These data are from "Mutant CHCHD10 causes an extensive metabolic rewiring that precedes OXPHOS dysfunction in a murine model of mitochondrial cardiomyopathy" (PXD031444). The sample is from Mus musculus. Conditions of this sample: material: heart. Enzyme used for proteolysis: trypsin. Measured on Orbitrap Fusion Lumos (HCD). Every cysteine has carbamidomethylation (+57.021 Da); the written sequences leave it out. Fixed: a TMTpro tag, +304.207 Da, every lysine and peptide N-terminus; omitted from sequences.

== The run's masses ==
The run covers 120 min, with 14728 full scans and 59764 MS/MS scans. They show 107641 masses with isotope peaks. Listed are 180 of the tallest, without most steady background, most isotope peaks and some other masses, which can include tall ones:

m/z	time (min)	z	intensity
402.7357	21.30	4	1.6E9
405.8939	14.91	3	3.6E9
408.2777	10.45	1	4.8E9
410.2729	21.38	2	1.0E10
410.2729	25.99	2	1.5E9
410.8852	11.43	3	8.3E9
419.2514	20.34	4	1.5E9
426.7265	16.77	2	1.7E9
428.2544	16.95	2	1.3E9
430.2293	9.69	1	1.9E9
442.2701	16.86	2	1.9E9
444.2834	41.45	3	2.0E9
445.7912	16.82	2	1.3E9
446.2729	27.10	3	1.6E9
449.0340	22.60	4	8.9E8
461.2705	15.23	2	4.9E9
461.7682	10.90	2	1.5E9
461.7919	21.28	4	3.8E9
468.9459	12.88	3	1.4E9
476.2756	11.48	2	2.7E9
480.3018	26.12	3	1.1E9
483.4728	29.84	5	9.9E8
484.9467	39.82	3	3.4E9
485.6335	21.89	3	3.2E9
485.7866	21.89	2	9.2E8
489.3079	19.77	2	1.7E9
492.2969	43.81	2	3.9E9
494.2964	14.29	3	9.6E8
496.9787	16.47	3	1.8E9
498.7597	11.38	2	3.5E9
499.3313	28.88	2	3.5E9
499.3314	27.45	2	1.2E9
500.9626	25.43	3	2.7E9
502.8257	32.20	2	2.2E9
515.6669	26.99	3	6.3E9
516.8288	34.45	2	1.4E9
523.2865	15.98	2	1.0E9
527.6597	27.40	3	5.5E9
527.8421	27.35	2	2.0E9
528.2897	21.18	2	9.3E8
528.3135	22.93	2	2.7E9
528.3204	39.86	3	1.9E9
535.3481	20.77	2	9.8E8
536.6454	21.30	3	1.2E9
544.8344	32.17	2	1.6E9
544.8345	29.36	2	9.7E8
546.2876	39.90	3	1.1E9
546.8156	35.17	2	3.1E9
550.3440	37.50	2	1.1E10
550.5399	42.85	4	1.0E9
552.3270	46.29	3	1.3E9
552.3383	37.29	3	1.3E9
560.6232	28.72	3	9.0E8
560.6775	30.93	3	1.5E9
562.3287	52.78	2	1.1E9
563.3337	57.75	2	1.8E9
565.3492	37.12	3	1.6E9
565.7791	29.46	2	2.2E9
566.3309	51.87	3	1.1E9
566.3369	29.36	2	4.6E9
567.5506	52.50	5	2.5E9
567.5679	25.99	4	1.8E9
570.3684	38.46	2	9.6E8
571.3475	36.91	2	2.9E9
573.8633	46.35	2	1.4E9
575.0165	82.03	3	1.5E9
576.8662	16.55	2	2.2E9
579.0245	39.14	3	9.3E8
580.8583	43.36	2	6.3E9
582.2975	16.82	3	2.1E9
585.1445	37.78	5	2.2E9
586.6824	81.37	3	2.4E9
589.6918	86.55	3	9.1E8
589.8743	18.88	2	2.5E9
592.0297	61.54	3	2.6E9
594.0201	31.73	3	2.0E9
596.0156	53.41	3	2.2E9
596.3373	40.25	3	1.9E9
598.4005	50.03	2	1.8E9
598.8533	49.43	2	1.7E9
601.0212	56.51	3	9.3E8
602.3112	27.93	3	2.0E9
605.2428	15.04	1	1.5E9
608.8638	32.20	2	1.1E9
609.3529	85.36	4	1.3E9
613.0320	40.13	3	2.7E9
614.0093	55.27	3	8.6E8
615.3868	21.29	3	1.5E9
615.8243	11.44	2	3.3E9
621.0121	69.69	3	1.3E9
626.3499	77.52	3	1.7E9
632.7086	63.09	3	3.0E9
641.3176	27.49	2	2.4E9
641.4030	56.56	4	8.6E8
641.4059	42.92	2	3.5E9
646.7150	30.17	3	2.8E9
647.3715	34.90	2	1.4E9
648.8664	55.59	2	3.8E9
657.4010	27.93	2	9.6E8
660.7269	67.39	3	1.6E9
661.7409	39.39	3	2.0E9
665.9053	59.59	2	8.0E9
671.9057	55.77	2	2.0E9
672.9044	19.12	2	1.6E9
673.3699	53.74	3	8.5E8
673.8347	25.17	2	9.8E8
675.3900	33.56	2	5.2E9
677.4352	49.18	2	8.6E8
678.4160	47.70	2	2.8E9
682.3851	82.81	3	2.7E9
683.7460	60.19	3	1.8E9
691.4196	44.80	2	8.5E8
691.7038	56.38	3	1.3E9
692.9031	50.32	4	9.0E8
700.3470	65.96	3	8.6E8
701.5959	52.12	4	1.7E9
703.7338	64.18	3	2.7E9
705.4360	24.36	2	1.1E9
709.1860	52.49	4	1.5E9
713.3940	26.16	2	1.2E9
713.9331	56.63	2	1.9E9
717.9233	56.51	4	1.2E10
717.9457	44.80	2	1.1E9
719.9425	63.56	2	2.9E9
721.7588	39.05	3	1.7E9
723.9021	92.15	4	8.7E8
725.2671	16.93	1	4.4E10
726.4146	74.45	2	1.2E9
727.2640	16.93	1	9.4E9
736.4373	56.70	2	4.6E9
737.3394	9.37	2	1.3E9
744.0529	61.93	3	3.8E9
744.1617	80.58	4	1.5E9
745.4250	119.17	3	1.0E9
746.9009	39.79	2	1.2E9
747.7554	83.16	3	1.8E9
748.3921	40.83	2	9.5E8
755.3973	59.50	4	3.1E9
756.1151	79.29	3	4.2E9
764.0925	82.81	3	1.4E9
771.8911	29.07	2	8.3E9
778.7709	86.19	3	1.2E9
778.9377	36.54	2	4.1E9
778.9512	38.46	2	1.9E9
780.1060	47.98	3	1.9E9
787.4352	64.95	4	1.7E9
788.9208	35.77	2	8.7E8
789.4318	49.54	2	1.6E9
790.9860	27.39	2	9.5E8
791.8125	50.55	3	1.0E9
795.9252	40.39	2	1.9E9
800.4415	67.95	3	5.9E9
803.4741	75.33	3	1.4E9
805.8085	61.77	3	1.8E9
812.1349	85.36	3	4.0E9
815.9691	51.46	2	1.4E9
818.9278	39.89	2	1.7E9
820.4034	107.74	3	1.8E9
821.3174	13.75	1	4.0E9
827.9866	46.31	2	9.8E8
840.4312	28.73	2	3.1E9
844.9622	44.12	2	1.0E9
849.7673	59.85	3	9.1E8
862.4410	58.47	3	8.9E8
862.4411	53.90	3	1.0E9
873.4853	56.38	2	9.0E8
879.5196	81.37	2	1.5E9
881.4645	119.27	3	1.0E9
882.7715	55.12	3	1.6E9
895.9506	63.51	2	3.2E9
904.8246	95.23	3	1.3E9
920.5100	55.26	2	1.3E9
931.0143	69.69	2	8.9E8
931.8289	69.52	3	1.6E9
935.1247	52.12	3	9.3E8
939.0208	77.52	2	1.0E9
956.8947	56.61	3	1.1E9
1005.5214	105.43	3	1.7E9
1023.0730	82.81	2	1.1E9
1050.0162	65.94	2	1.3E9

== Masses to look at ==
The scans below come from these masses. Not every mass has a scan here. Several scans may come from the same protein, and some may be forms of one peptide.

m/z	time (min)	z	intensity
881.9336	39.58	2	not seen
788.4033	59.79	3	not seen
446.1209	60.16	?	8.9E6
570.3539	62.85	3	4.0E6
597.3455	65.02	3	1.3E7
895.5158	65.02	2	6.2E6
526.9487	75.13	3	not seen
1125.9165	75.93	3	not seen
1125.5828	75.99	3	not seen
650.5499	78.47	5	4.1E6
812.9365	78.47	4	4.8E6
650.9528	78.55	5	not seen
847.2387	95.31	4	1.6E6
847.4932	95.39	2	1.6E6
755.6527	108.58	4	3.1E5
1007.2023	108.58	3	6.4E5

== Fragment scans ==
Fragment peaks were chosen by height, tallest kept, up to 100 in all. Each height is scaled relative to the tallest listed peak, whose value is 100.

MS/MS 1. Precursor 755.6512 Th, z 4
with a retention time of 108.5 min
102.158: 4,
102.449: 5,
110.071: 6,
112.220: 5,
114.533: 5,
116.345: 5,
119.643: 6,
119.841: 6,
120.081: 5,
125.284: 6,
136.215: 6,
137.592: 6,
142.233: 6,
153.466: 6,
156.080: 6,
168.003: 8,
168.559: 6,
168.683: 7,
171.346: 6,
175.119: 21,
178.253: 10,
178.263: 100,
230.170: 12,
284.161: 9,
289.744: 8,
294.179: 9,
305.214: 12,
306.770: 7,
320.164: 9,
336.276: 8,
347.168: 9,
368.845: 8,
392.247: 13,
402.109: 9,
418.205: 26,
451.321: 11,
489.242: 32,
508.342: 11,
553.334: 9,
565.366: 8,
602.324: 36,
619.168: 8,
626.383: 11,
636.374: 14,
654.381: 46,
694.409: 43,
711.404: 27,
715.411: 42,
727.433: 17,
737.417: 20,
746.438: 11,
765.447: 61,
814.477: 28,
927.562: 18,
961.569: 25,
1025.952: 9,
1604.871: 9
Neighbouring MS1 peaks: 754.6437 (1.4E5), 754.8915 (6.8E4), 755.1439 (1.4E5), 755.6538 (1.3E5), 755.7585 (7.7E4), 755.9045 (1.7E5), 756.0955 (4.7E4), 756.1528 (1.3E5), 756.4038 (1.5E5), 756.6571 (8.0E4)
Peptide call: FLEAPVSGNQQLSNDGMLVILAAGDR
Estimated probability: 90%
From: Cytokine-like nuclear factor N-PAC (Glyr1, Q922P9)
Peak assignments:
  175.119 y1
  347.168 y3
  418.205 y4
  489.242 y5
  602.324 y6
  715.411 y7
  814.477 y8
  927.562 y9
  565.366 b2
  694.409 b3
  765.447 b4
  961.569 b6
  284.161 int PVS
  120.081 Imm-F
  305.214 cleaved tag

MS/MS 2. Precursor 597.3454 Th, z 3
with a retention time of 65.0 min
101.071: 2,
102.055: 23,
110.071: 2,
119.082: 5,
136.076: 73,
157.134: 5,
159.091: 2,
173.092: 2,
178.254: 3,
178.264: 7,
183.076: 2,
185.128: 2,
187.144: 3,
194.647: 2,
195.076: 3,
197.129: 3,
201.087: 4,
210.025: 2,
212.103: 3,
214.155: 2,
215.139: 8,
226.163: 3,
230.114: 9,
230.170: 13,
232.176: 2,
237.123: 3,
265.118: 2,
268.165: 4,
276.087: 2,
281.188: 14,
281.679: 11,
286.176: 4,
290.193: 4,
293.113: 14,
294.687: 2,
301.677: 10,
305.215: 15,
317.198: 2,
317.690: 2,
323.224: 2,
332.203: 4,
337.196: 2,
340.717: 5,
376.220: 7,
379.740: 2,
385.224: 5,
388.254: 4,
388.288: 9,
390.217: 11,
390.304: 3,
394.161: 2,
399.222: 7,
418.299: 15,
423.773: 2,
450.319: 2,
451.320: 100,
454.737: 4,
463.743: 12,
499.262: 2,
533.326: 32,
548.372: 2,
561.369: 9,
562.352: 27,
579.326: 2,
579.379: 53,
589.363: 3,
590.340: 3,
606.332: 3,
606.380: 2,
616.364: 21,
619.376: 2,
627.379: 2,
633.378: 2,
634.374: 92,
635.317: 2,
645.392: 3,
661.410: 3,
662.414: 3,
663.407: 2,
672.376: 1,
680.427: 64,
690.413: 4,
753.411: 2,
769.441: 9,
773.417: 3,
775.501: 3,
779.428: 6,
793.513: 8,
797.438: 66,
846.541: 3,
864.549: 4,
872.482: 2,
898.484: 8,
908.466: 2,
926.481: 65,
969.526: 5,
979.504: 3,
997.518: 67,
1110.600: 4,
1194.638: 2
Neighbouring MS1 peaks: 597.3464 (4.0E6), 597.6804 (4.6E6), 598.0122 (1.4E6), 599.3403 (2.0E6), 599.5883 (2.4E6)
Peptide call: LDTYEALTQK
Estimated probability: 99%
From: Transferrin receptor protein 1 (Tfrc, Q62351)
Peak assignments:
  451.320 y1
  226.163 y1^2
  579.379 y2
  290.193 y2^2
  680.427 y3
  340.717 y3^2
  793.513 y4
  864.549 y5
  418.299 b1
  533.326 b2
  634.374 b3
  797.438 b4
  926.481 b5
  997.518 b6
  1110.600 b7
  561.369 y2-18
  562.352 y2-17
  281.679 y2-17^2
  662.414 y3-18
  332.203 y3-17^2
  775.501 y4-18
  388.254 y4-18^2
  846.541 y5-18
  423.773 y5-18^2
  616.364 b3-18
  779.428 b4-18
  908.466 b5-18
  979.504 b6-18
  390.304 a1
  606.380 a3
  769.441 a4
  898.484 a5
  969.526 a6
  157.134 int AL-28
  173.092 int EA-28
  183.076 int EA-18
  185.128 int AL
  187.144 int LT-28
  197.129 int LT-18
  201.087 int EA
  212.103 int TQ-18
  215.139 int LT
  230.114 int TQ
  237.123 int TY-28
  265.118 int TY
  268.165 int ALT-18
  286.176 int ALT
  293.113 int YE
  394.161 int TYE
  101.071 Imm-Q
  102.055 Imm-E
  136.076 Imm-Y
  305.215 cleaved tag

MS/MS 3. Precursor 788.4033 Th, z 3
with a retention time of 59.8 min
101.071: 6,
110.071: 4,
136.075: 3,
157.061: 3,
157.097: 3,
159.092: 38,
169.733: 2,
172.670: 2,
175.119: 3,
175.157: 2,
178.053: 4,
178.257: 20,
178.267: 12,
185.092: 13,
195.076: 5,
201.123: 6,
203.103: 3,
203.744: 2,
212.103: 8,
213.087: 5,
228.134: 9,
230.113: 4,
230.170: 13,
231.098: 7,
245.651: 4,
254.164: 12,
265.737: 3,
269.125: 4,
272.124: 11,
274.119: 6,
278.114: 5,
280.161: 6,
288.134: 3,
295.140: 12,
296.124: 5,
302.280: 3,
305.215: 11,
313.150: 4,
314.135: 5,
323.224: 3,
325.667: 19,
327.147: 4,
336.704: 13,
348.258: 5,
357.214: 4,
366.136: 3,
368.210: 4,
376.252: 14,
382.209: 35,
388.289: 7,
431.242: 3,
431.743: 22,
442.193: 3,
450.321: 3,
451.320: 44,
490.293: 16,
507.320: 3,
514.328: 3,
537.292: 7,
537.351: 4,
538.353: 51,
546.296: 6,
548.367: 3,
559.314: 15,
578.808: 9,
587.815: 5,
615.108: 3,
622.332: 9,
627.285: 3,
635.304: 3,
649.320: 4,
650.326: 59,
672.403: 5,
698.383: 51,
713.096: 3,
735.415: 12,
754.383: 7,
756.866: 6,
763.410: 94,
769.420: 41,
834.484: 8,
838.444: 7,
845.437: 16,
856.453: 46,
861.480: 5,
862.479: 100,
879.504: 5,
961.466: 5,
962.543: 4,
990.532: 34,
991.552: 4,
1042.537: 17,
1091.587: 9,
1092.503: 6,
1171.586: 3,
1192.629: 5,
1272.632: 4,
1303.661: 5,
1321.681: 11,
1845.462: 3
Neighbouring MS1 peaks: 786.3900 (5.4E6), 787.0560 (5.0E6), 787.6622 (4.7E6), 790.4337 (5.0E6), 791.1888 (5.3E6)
Peptide call: ANCLVQTTEWSACSK
Estimated probability: 99%
From: CCN family member 2 (Ccn2, P29268)
Peak assignments:
  451.320 y1
  538.353 y2
  698.383 y3
  769.420 y4
  856.453 y5
  1042.537 y6
  1272.632 y8
  376.252 b1
  490.293 b2
  650.326 b3
  763.410 b4
  862.479 b5
  990.532 b6
  1091.587 b7
  1192.629 b8
  1321.681 b9
  838.444 y5-18
  1303.661 b9-18
  348.258 a1
  622.332 a3
  735.415 a4
  834.484 a5
  962.543 a6
  185.092 int TT-18
  203.103 int TT
  212.103 int QT-18
  213.087 int TE-18
  228.134 int VQ
  230.113 int QT
  231.098 int TE
  274.119 int WS
  101.071 Imm-Q
  159.092 Imm-W
  305.215 cleaved tag

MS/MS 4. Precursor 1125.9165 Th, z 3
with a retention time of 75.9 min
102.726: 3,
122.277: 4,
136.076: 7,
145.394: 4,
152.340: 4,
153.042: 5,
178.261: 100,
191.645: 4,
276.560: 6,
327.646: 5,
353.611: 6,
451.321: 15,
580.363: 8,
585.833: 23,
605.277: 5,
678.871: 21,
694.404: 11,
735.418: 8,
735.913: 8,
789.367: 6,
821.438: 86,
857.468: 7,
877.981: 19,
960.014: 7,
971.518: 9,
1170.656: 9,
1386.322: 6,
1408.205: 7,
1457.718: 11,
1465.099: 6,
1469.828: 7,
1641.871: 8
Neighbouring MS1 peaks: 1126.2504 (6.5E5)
Peptide call: QRPGQGLEWIGDIYPGSGSTNYNEK isolated at M+1
Estimated probability: 90%
From: V165-D-J-C mu protein (V165-D-J-C mu, Q924Q0)
Peak assignments:
  451.321 y1
  580.363 y2
  694.404 y3
  857.468 y4
  971.518 y5
  1457.718 y11
  1170.656 b8
  585.833 b8^2
  678.871 b9^2
  1469.828 b10
  735.418 b10^2
  1641.871 b12
  821.438 b12^2
  877.981 b13^2
  136.076 Imm-Y

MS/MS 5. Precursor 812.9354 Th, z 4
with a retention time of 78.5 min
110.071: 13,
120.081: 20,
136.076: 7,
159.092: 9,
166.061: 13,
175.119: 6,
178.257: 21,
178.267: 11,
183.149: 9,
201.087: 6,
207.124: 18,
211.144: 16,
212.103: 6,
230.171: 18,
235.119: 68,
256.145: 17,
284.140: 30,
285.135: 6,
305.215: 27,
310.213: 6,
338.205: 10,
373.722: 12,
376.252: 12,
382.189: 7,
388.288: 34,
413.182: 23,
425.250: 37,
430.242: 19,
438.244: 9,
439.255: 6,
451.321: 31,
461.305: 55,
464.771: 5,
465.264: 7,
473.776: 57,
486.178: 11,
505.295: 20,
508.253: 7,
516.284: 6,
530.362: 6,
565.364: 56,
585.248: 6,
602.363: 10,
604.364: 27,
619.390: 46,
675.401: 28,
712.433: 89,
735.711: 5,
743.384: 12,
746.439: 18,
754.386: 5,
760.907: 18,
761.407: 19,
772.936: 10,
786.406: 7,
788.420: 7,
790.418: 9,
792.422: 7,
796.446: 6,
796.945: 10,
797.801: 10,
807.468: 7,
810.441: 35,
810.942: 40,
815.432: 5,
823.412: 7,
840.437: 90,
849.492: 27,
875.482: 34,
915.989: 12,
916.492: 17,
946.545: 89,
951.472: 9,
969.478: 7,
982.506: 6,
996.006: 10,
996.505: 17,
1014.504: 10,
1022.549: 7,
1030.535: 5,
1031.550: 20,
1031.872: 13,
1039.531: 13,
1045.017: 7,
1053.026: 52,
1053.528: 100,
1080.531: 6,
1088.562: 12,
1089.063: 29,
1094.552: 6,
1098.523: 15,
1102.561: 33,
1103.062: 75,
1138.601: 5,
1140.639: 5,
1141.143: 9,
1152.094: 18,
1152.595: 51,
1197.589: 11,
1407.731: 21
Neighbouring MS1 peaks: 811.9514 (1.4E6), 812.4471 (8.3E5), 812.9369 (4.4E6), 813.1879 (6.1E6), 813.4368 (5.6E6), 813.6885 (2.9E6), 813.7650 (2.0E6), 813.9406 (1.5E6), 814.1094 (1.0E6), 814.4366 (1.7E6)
Peptide call: AEVAAEFLNDRVPNCNVVPHFNK
Estimated probability: 99%
From: NEDD8-activating enzyme E1 catalytic subunit (Uba3, Q8C878)
Peak assignments:
  451.321 y1
  565.364 y2
  712.433 y3
  849.492 y4
  425.250 y4^2
  946.545 y5
  473.776 y5^2
  815.432 y11^2
  376.252 b1
  505.295 b2
  604.364 b3
  675.401 b4
  746.439 b5
  875.482 b6
  1022.549 b7
  760.907 b11^2
  810.441 b12^2
  915.989 b14^2
  996.006 b15^2
  1053.026 b16^2
  1102.561 b17^2
  1152.094 b18^2
  465.264 y5-17^2
  382.189 int PHF
  486.178 int PNCN
  585.248 int PNCNV
  110.071 Imm-H
  120.081 Imm-F
  305.215 cleaved tag
  761.407 b11^2 M+1
  810.942 b12^2 M+1
  916.492 b14^2 M+1
  996.505 b15^2 M+1
  1053.528 b16^2 M+1
  1103.062 b17^2 M+1

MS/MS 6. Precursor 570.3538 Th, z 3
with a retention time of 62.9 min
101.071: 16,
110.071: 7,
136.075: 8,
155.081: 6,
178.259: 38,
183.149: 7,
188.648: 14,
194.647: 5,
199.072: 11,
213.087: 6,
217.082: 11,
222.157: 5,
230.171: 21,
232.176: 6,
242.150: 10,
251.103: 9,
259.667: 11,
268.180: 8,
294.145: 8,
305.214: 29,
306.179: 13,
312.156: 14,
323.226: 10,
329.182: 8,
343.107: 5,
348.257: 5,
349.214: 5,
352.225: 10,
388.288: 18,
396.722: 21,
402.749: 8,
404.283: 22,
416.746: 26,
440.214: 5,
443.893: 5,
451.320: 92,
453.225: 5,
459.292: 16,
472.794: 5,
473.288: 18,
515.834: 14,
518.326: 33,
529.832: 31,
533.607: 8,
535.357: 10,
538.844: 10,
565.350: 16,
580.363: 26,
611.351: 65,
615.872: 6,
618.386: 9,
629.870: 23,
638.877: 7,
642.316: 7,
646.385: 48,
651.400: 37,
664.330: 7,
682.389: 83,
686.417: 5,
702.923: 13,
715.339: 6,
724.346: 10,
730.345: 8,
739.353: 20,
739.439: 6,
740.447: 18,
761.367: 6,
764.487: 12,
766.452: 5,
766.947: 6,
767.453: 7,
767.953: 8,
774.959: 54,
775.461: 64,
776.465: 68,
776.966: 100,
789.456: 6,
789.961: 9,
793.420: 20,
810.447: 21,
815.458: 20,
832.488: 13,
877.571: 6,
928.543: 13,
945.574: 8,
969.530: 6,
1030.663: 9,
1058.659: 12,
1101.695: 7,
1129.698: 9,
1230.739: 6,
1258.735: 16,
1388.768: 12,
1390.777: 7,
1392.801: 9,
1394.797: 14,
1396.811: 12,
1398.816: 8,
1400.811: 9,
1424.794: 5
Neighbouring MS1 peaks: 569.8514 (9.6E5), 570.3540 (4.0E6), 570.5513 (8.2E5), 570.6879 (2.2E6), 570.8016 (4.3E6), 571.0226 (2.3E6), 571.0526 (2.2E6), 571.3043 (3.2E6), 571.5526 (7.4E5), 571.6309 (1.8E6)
Peptide call: RIEELLAEK
Estimated probability: 85%
From: NEDD8-activating enzyme E1 catalytic subunit (Uba3, Q8C878)
Peak assignments:
  451.320 y1
  580.363 y2
  651.400 y3
  764.487 y4
  877.571 y5
  352.225 b3^2
  832.488 b4
  416.746 b4^2
  945.574 b5
  473.288 b5^2
  1058.659 b6
  529.832 b6^2
  1129.698 b7
  565.350 b7^2
  1258.735 b8
  629.870 b8^2
  1230.739 y8-18
  615.872 y8-18^2
  686.417 b3-17
  815.458 b4-17
  928.543 b5-17
  1030.663 a6
  1101.695 a7
  305.214 cleaved tag

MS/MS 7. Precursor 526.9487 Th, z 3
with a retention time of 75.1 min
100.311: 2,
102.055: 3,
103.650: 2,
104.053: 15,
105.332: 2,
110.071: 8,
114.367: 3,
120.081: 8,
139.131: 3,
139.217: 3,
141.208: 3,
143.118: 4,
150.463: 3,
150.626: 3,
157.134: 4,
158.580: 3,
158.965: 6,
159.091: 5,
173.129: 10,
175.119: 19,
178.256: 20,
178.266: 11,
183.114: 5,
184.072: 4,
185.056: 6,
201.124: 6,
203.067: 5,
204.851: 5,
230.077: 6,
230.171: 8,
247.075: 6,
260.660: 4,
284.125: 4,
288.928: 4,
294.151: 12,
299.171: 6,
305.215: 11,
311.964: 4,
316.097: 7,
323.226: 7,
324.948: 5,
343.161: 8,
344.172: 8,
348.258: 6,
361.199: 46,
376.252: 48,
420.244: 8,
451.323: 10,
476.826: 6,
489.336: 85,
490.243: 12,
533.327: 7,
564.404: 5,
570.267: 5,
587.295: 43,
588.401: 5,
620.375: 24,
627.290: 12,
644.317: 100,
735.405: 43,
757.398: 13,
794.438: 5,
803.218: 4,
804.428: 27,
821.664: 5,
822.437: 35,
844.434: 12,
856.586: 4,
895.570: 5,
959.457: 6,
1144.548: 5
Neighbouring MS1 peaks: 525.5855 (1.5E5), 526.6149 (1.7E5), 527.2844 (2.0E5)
Peptide call: ALMDSLGPEWR
Estimated probability: 99%
From: Mitochondrial import receptor subunit TOM34 (Tomm34, Q9CYG7)
Peak assignments:
  175.119 y1
  361.199 y2
  490.243 y3
  587.295 y4
  294.151 y4^2
  644.317 y5
  757.398 y6
  844.434 y7
  959.457 y8
  376.252 b1
  489.336 b2
  620.375 b3
  735.405 b4
  822.437 b5
  344.172 y2-17
  570.267 y4-17
  627.290 y5-17
  804.428 b5-18
  348.258 a1
  794.438 a5
  173.129 int SL-28
  183.114 int SL-18
  185.056 int DS-18
  201.124 int SL
  203.067 int DS
  247.075 int MD
  284.125 int GPE
  102.055 Imm-E
  104.053 Imm-M
  159.091 Imm-W
  305.215 cleaved tag

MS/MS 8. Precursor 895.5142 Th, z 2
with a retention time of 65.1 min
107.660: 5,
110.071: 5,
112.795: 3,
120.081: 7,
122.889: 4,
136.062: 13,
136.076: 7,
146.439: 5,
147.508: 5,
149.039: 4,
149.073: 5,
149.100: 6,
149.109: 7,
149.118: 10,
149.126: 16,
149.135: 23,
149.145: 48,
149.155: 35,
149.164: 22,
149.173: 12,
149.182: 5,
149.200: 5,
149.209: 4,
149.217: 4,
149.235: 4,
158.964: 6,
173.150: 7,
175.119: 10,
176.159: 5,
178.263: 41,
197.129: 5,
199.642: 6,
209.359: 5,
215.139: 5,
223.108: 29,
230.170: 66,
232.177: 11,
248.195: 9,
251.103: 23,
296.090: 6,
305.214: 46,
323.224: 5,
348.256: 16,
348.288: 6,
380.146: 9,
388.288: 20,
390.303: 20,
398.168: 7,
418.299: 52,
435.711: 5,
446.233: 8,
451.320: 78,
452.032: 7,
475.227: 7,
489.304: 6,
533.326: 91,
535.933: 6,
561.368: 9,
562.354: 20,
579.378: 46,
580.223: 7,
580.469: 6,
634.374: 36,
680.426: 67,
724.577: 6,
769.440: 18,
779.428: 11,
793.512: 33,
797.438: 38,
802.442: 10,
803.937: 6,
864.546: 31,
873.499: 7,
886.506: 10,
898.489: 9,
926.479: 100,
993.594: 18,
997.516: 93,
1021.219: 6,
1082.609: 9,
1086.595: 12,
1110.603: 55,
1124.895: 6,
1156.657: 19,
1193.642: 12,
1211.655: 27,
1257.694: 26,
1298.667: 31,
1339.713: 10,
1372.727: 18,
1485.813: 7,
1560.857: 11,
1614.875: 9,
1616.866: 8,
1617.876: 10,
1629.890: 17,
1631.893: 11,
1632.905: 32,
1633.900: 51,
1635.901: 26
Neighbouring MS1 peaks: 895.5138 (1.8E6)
Same neutral mass as scan 2, at another charge and at about the same time. The peaks in common include that scan's b5, b6, b7, y1, y2, y3, y4 and y5.
Peptide call: LDTYEALTQK
Estimated probability: 99%
From: Transferrin receptor protein 1 (Tfrc, Q62351)
Peak assignments:
  451.320 y1
  579.378 y2
  680.426 y3
  793.512 y4
  864.546 y5
  993.594 y6
  1156.657 y7
  1257.694 y8
  1372.727 y9
  418.299 b1
  533.326 b2
  634.374 b3
  797.438 b4
  926.479 b5
  997.516 b6
  1110.603 b7
  1211.655 b8
  1339.713 b9
  561.368 y2-18
  562.354 y2-17
  779.428 b4-18
  1193.642 b8-18
  390.303 a1
  769.440 a4
  898.489 a5
  1082.609 a7
  886.506 prec-18^2
  197.129 int LT-18
  215.139 int LT
  380.146 int DTY
  136.076 Imm-Y
  305.214 cleaved tag

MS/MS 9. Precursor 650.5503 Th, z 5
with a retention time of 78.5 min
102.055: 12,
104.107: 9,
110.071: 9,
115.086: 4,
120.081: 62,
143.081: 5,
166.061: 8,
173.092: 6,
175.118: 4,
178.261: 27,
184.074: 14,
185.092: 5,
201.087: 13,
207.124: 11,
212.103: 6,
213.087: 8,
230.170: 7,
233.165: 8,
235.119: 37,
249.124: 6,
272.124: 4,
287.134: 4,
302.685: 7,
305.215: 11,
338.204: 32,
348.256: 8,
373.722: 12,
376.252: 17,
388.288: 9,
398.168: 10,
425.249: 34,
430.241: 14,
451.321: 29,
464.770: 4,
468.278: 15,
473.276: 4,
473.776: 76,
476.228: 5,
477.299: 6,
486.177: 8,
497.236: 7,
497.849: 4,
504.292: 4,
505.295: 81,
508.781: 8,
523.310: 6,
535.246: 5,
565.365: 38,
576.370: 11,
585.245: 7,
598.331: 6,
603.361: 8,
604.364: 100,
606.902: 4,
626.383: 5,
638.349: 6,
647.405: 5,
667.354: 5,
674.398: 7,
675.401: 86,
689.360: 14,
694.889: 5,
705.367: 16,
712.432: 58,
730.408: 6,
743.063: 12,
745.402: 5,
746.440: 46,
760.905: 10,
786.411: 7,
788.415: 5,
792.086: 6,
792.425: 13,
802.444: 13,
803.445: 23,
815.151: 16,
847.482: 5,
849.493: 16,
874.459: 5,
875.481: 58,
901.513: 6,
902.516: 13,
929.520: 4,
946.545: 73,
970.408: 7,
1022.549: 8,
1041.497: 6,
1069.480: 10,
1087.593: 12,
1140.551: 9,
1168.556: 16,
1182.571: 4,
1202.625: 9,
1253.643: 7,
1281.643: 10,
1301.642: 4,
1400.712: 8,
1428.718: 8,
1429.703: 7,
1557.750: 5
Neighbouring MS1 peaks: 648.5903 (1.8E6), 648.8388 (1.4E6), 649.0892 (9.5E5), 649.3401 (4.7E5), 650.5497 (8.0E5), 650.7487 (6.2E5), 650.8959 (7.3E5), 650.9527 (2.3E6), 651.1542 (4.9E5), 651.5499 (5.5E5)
Same neutral mass as scan 5, at another charge and at about the same time. Recurring here: scan 5's b11^2, y1, y2, y3, y4, y4^2, y5 and y5^2.
Peptide call: AEVAAEFLNDRVPNCNVVPHFNK
Estimated probability: 99%
From: NEDD8-activating enzyme E1 catalytic subunit (Uba3, Q8C878)
Peak assignments:
  451.321 y1
  565.365 y2
  712.432 y3
  849.493 y4
  425.249 y4^2
  946.545 y5
  473.776 y5^2
  523.310 y6^2
  667.354 y14^3
  705.367 y15^3
  743.063 y16^3
  792.086 y17^3
  376.252 b1
  505.295 b2
  604.364 b3
  675.401 b4
  746.440 b5
  875.481 b6
  1022.549 b7
  760.905 b11^2
  929.520 y5-17
  1428.718 y22-17^2
  348.256 a1
  477.299 a2
  576.370 a3
  647.405 a4
  847.482 a6
  115.086 int AA-28
  143.081 int AA
  173.092 int AE-28
  201.087 int AE
  207.124 int PH-28
  212.103 int PN
  235.119 int PH
  272.124 int AAE
  486.177 int PNCN
  585.245 int PNCNV
  102.055 Imm-E
  110.071 Imm-H
  120.081 Imm-F
  305.215 cleaved tag
  792.425 y17^3 M+1

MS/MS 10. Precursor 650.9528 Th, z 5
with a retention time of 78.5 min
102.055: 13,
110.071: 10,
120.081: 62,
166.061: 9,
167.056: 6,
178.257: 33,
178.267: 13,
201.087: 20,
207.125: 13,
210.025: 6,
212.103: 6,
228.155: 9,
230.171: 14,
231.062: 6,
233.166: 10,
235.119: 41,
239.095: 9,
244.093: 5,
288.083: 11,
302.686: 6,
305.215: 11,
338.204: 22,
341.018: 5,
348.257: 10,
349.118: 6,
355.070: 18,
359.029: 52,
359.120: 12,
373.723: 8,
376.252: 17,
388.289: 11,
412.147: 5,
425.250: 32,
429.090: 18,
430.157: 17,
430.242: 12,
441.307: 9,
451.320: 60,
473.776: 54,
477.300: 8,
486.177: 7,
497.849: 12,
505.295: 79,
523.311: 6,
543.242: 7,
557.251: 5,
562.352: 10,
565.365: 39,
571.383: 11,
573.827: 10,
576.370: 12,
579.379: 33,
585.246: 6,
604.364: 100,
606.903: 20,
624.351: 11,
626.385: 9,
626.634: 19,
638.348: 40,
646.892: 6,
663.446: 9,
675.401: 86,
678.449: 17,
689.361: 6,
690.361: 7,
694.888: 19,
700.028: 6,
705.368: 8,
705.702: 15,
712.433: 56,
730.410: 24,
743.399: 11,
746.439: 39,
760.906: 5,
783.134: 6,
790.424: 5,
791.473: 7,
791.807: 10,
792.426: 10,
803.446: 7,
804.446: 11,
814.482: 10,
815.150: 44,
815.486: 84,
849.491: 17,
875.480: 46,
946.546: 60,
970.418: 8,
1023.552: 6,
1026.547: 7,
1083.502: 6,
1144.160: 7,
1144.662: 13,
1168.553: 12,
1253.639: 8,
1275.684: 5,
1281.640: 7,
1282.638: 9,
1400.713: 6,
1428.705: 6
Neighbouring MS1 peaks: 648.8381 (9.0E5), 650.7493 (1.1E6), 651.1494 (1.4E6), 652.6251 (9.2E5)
Peptide call: AEVAAEFLNDRVPNCNVVPHFNK isolated at M+2
Estimated probability: 95%
From: NEDD8-activating enzyme E1 catalytic subunit (Uba3, Q8C878)
Peak assignments:
  451.320 y1
  565.365 y2
  712.433 y3
  849.491 y4
  425.250 y4^2
  946.546 y5
  473.776 y5^2
  523.311 y6^2
  705.368 y15^3
  376.252 b1
  505.295 b2
  604.364 b3
  675.401 b4
  746.439 b5
  875.480 b6
  760.906 b11^2
  348.257 a1
  477.300 a2
  576.370 a3
  201.087 int AE
  207.125 int PH-28
  212.103 int PN
  235.119 int PH
  486.177 int PNCN
  585.246 int PNCNV
  102.055 Imm-E
  110.071 Imm-H
  120.081 Imm-F
  305.215 cleaved tag
  705.702 y15^3 M+1

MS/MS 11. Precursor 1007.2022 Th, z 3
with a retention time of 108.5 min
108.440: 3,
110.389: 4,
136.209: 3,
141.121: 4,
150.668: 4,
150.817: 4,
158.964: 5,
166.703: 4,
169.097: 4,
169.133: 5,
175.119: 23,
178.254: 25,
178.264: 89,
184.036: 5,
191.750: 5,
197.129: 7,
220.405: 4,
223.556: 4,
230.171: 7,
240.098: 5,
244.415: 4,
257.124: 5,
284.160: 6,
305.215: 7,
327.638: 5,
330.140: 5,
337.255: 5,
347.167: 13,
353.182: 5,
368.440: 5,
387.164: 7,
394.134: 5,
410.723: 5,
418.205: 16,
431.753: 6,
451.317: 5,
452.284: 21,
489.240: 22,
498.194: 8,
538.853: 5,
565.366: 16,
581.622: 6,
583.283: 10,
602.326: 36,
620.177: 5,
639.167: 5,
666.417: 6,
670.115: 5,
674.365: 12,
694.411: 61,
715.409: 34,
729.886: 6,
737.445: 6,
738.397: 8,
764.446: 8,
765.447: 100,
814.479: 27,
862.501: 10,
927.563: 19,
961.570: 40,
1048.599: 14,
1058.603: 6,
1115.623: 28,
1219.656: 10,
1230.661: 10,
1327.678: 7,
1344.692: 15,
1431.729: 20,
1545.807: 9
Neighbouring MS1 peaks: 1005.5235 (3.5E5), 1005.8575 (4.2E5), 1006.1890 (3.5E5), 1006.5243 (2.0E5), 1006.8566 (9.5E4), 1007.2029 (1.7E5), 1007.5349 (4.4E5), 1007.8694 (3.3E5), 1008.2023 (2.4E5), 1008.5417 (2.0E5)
Same neutral mass as scan 1, at another charge and at about the same time. Recurring here: scan 1's y1, y3, y4, y5, y6, y7, y8 and y9.
Peptide call: FLEAPVSGNQQLSNDGMLVILAAGDR
Estimated probability: 99%
From: Cytokine-like nuclear factor N-PAC (Glyr1, Q922P9)
Peak assignments:
  175.119 y1
  347.167 y3
  418.205 y4
  489.240 y5
  602.326 y6
  715.409 y7
  814.479 y8
  927.563 y9
  1058.603 y10
  1115.623 y11
  1230.661 y12
  1344.692 y13
  1431.729 y14
  452.284 b1
  565.366 b2
  694.411 b3
  765.447 b4
  862.501 b5
  961.570 b6
  1048.599 b7
  1219.656 b9
  330.140 y3-17
  1327.678 y13-17
  666.417 a3
  169.097 int AP
  169.133 int PV-28
  197.129 int PV
  257.124 int QQ
  284.160 int PVS
  387.164 int SGNQ
  583.283 int PVSGNQ
  305.215 cleaved tag

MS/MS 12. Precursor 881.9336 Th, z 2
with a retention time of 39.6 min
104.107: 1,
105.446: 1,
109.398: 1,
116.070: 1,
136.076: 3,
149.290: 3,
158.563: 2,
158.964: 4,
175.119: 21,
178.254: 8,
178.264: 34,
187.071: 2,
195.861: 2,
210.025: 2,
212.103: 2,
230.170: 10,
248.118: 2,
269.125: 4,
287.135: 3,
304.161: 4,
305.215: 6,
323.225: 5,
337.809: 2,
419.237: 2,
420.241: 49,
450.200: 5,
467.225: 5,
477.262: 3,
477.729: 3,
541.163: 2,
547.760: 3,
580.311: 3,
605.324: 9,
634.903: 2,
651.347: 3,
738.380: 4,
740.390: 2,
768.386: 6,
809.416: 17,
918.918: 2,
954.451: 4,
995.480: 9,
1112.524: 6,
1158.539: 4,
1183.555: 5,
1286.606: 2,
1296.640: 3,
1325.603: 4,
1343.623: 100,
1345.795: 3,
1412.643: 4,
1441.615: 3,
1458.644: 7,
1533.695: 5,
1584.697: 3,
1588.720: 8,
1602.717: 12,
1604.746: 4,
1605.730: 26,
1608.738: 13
Peptide call: N(deam)GQYGEASALYER
Estimated probability: 99%
From: Mitochondrial import receptor subunit TOM34 (Tomm34, Q9CYG7)
Peak assignments:
  175.119 y1
  304.161 y2
  467.225 y3
  580.311 y4
  651.347 y5
  738.380 y6
  809.416 y7
  995.480 y9
  1158.539 y10
  1286.606 y11
  1343.623 y12
  420.241 b1
  477.262 b2
  605.324 b3
  768.386 b4
  954.451 b6
  1112.524 b8
  1183.555 b9
  1296.640 b10
  287.135 y2-17
  450.200 y3-17
  1325.603 y12-18
  740.390 a4
  187.071 int GE
  136.076 Imm-Y
  305.215 cleaved tag

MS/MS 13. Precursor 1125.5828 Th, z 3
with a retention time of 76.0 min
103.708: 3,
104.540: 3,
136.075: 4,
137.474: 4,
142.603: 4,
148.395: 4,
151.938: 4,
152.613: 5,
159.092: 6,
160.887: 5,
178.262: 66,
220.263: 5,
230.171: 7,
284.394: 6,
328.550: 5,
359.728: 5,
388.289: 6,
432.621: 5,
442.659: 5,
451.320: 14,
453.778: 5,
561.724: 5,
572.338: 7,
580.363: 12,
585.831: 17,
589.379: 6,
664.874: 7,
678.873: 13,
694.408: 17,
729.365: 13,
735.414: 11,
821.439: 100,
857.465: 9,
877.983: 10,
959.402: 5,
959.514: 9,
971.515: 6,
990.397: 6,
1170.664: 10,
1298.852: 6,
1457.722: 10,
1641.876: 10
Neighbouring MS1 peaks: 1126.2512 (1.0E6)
Peptide call: QRPGQGLEWIGDIYPGSGSTNYNEK
Estimated probability: 99%
From: V165-D-J-C mu protein (V165-D-J-C mu, Q924Q0)
Peak assignments:
  451.320 y1
  580.363 y2
  694.408 y3
  857.465 y4
  971.515 y5
  1457.722 y11
  729.365 y11^2
  589.379 b2
  1170.664 b8
  585.831 b8^2
  678.873 b9^2
  735.414 b10^2
  1641.876 b12
  821.439 b12^2
  877.983 b13^2
  959.514 b14^2
  136.075 Imm-Y
  159.092 Imm-W

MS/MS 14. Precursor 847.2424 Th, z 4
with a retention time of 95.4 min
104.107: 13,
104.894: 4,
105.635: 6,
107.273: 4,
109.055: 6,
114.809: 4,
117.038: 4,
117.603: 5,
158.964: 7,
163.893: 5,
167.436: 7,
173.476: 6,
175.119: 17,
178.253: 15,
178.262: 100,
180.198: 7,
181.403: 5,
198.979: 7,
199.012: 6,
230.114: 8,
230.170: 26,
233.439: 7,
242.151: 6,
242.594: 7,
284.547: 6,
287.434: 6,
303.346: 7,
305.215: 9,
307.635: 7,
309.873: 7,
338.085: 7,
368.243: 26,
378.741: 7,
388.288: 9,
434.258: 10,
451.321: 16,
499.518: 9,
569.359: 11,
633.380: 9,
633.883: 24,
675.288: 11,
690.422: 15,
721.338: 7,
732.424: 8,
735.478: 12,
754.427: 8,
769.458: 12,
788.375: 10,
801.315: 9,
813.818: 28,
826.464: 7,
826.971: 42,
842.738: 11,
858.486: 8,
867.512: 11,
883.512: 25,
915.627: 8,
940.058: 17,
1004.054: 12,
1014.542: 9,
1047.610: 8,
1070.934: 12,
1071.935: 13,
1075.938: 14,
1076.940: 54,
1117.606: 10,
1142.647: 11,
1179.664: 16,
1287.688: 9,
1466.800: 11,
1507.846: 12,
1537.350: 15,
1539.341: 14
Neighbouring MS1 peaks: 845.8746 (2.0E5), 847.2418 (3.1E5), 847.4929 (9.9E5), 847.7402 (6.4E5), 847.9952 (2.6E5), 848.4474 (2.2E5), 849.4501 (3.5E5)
Peptide call: ESLKAELGTDLLSQLSLEDQKR
Estimated probability: 99%
From: Structural maintenance of chromosomes protein 3 (Smc3, Q9CW03)
Peak assignments:
  175.119 y1
  735.478 y3
  368.243 y3^2
  1179.664 y7
  1507.846 y10
  754.427 y10^2
  867.512 y12^2
  1004.054 y15^2
  434.258 b1
  569.359 b5^2
  633.883 b6^2
  690.422 b7^2
  769.458 b9^2
  826.971 b10^2
  883.512 b11^2
  940.058 b12^2
  1047.610 b14^2
  842.738 prec-18^4
  305.215 cleaved tag

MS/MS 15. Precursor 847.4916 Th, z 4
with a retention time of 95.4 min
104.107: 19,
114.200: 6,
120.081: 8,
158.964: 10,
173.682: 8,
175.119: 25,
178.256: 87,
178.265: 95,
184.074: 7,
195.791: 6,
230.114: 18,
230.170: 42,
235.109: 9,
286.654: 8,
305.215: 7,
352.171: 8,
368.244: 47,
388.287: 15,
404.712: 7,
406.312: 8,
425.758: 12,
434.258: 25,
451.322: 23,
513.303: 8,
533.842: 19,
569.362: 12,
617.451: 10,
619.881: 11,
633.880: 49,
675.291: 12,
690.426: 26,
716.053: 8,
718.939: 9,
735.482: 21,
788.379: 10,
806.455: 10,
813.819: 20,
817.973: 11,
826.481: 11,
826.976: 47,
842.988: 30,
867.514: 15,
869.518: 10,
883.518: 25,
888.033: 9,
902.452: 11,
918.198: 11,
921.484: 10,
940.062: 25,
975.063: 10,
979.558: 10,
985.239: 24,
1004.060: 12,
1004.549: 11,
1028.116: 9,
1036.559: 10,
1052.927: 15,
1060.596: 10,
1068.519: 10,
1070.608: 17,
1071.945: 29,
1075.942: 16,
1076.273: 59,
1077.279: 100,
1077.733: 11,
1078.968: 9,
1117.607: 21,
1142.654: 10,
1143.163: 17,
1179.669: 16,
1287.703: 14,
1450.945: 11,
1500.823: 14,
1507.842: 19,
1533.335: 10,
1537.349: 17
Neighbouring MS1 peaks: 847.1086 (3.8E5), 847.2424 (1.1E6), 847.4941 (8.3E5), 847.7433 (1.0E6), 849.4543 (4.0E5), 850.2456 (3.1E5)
Peptide call: ESLKAELGTDLLSQLSLEDQKR isolated at M+1
Estimated probability: 99%
From: Structural maintenance of chromosomes protein 3 (Smc3, Q9CW03)
Peak assignments:
  175.119 y1
  735.482 y3
  368.244 y3^2
  425.758 y4^2
  979.558 y5
  1179.669 y7
  1507.842 y10
  867.514 y12^2
  1004.060 y15^2
  1060.596 y16^2
  918.198 y19^3
  434.258 b1
  533.842 b4^2
  569.362 b5^2
  633.880 b6^2
  690.426 b7^2
  718.939 b8^2
  826.976 b10^2
  883.518 b11^2
  940.062 b12^2
  817.973 b10-18^2
  975.063 b13-17^2
  842.988 prec-17^4
  305.215 cleaved tag

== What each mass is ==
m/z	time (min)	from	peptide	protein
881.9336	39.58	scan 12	N(deam)GQYGEASALYER	Tomm34
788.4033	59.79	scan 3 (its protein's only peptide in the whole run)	ANCLVQTTEWSACSK	Ccn2 (rests on one peptide)
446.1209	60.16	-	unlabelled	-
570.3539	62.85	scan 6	RIEELLAEK	Uba3
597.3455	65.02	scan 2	LDTYEALTQK	Tfrc
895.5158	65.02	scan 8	LDTYEALTQK	Tfrc
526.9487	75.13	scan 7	ALMDSLGPEWR	Tomm34
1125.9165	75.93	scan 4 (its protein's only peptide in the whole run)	QRPGQGLEWIGDIYPGSGSTNYNEK isolated at M+1	V165-D-J-C mu (rests on one peptide)
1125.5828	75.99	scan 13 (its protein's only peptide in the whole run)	QRPGQGLEWIGDIYPGSGSTNYNEK	V165-D-J-C mu (rests on one peptide)
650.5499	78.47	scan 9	AEVAAEFLNDRVPNCNVVPHFNK	Uba3
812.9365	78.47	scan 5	AEVAAEFLNDRVPNCNVVPHFNK	Uba3
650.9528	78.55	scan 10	AEVAAEFLNDRVPNCNVVPHFNK isolated at M+2	Uba3
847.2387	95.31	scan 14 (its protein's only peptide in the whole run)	ESLKAELGTDLLSQLSLEDQKR	Smc3 (rests on one peptide)
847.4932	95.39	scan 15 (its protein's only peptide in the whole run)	ESLKAELGTDLLSQLSLEDQKR isolated at M+1	Smc3 (rests on one peptide)
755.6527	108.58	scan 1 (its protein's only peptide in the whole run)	FLEAPVSGNQQLSNDGMLVILAAGDR	Glyr1 (rests on one peptide)
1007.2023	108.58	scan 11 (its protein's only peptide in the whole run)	FLEAPVSGNQQLSNDGMLVILAAGDR	Glyr1 (rests on one peptide)

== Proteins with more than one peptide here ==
- Scans 5, 6, 9 and 10: 2 peptides of NEDD8-activating enzyme E1 catalytic subunit (Uba3, Q8C878). These scans cover residues 13-21 and 125-147 of its 462 residues.
- Scans 7 and 12: 2 peptides of Mitochondrial import receptor subunit TOM34 (Tomm34, Q9CYG7). These scans cover residues 22-34 and 131-141 of its 309 residues.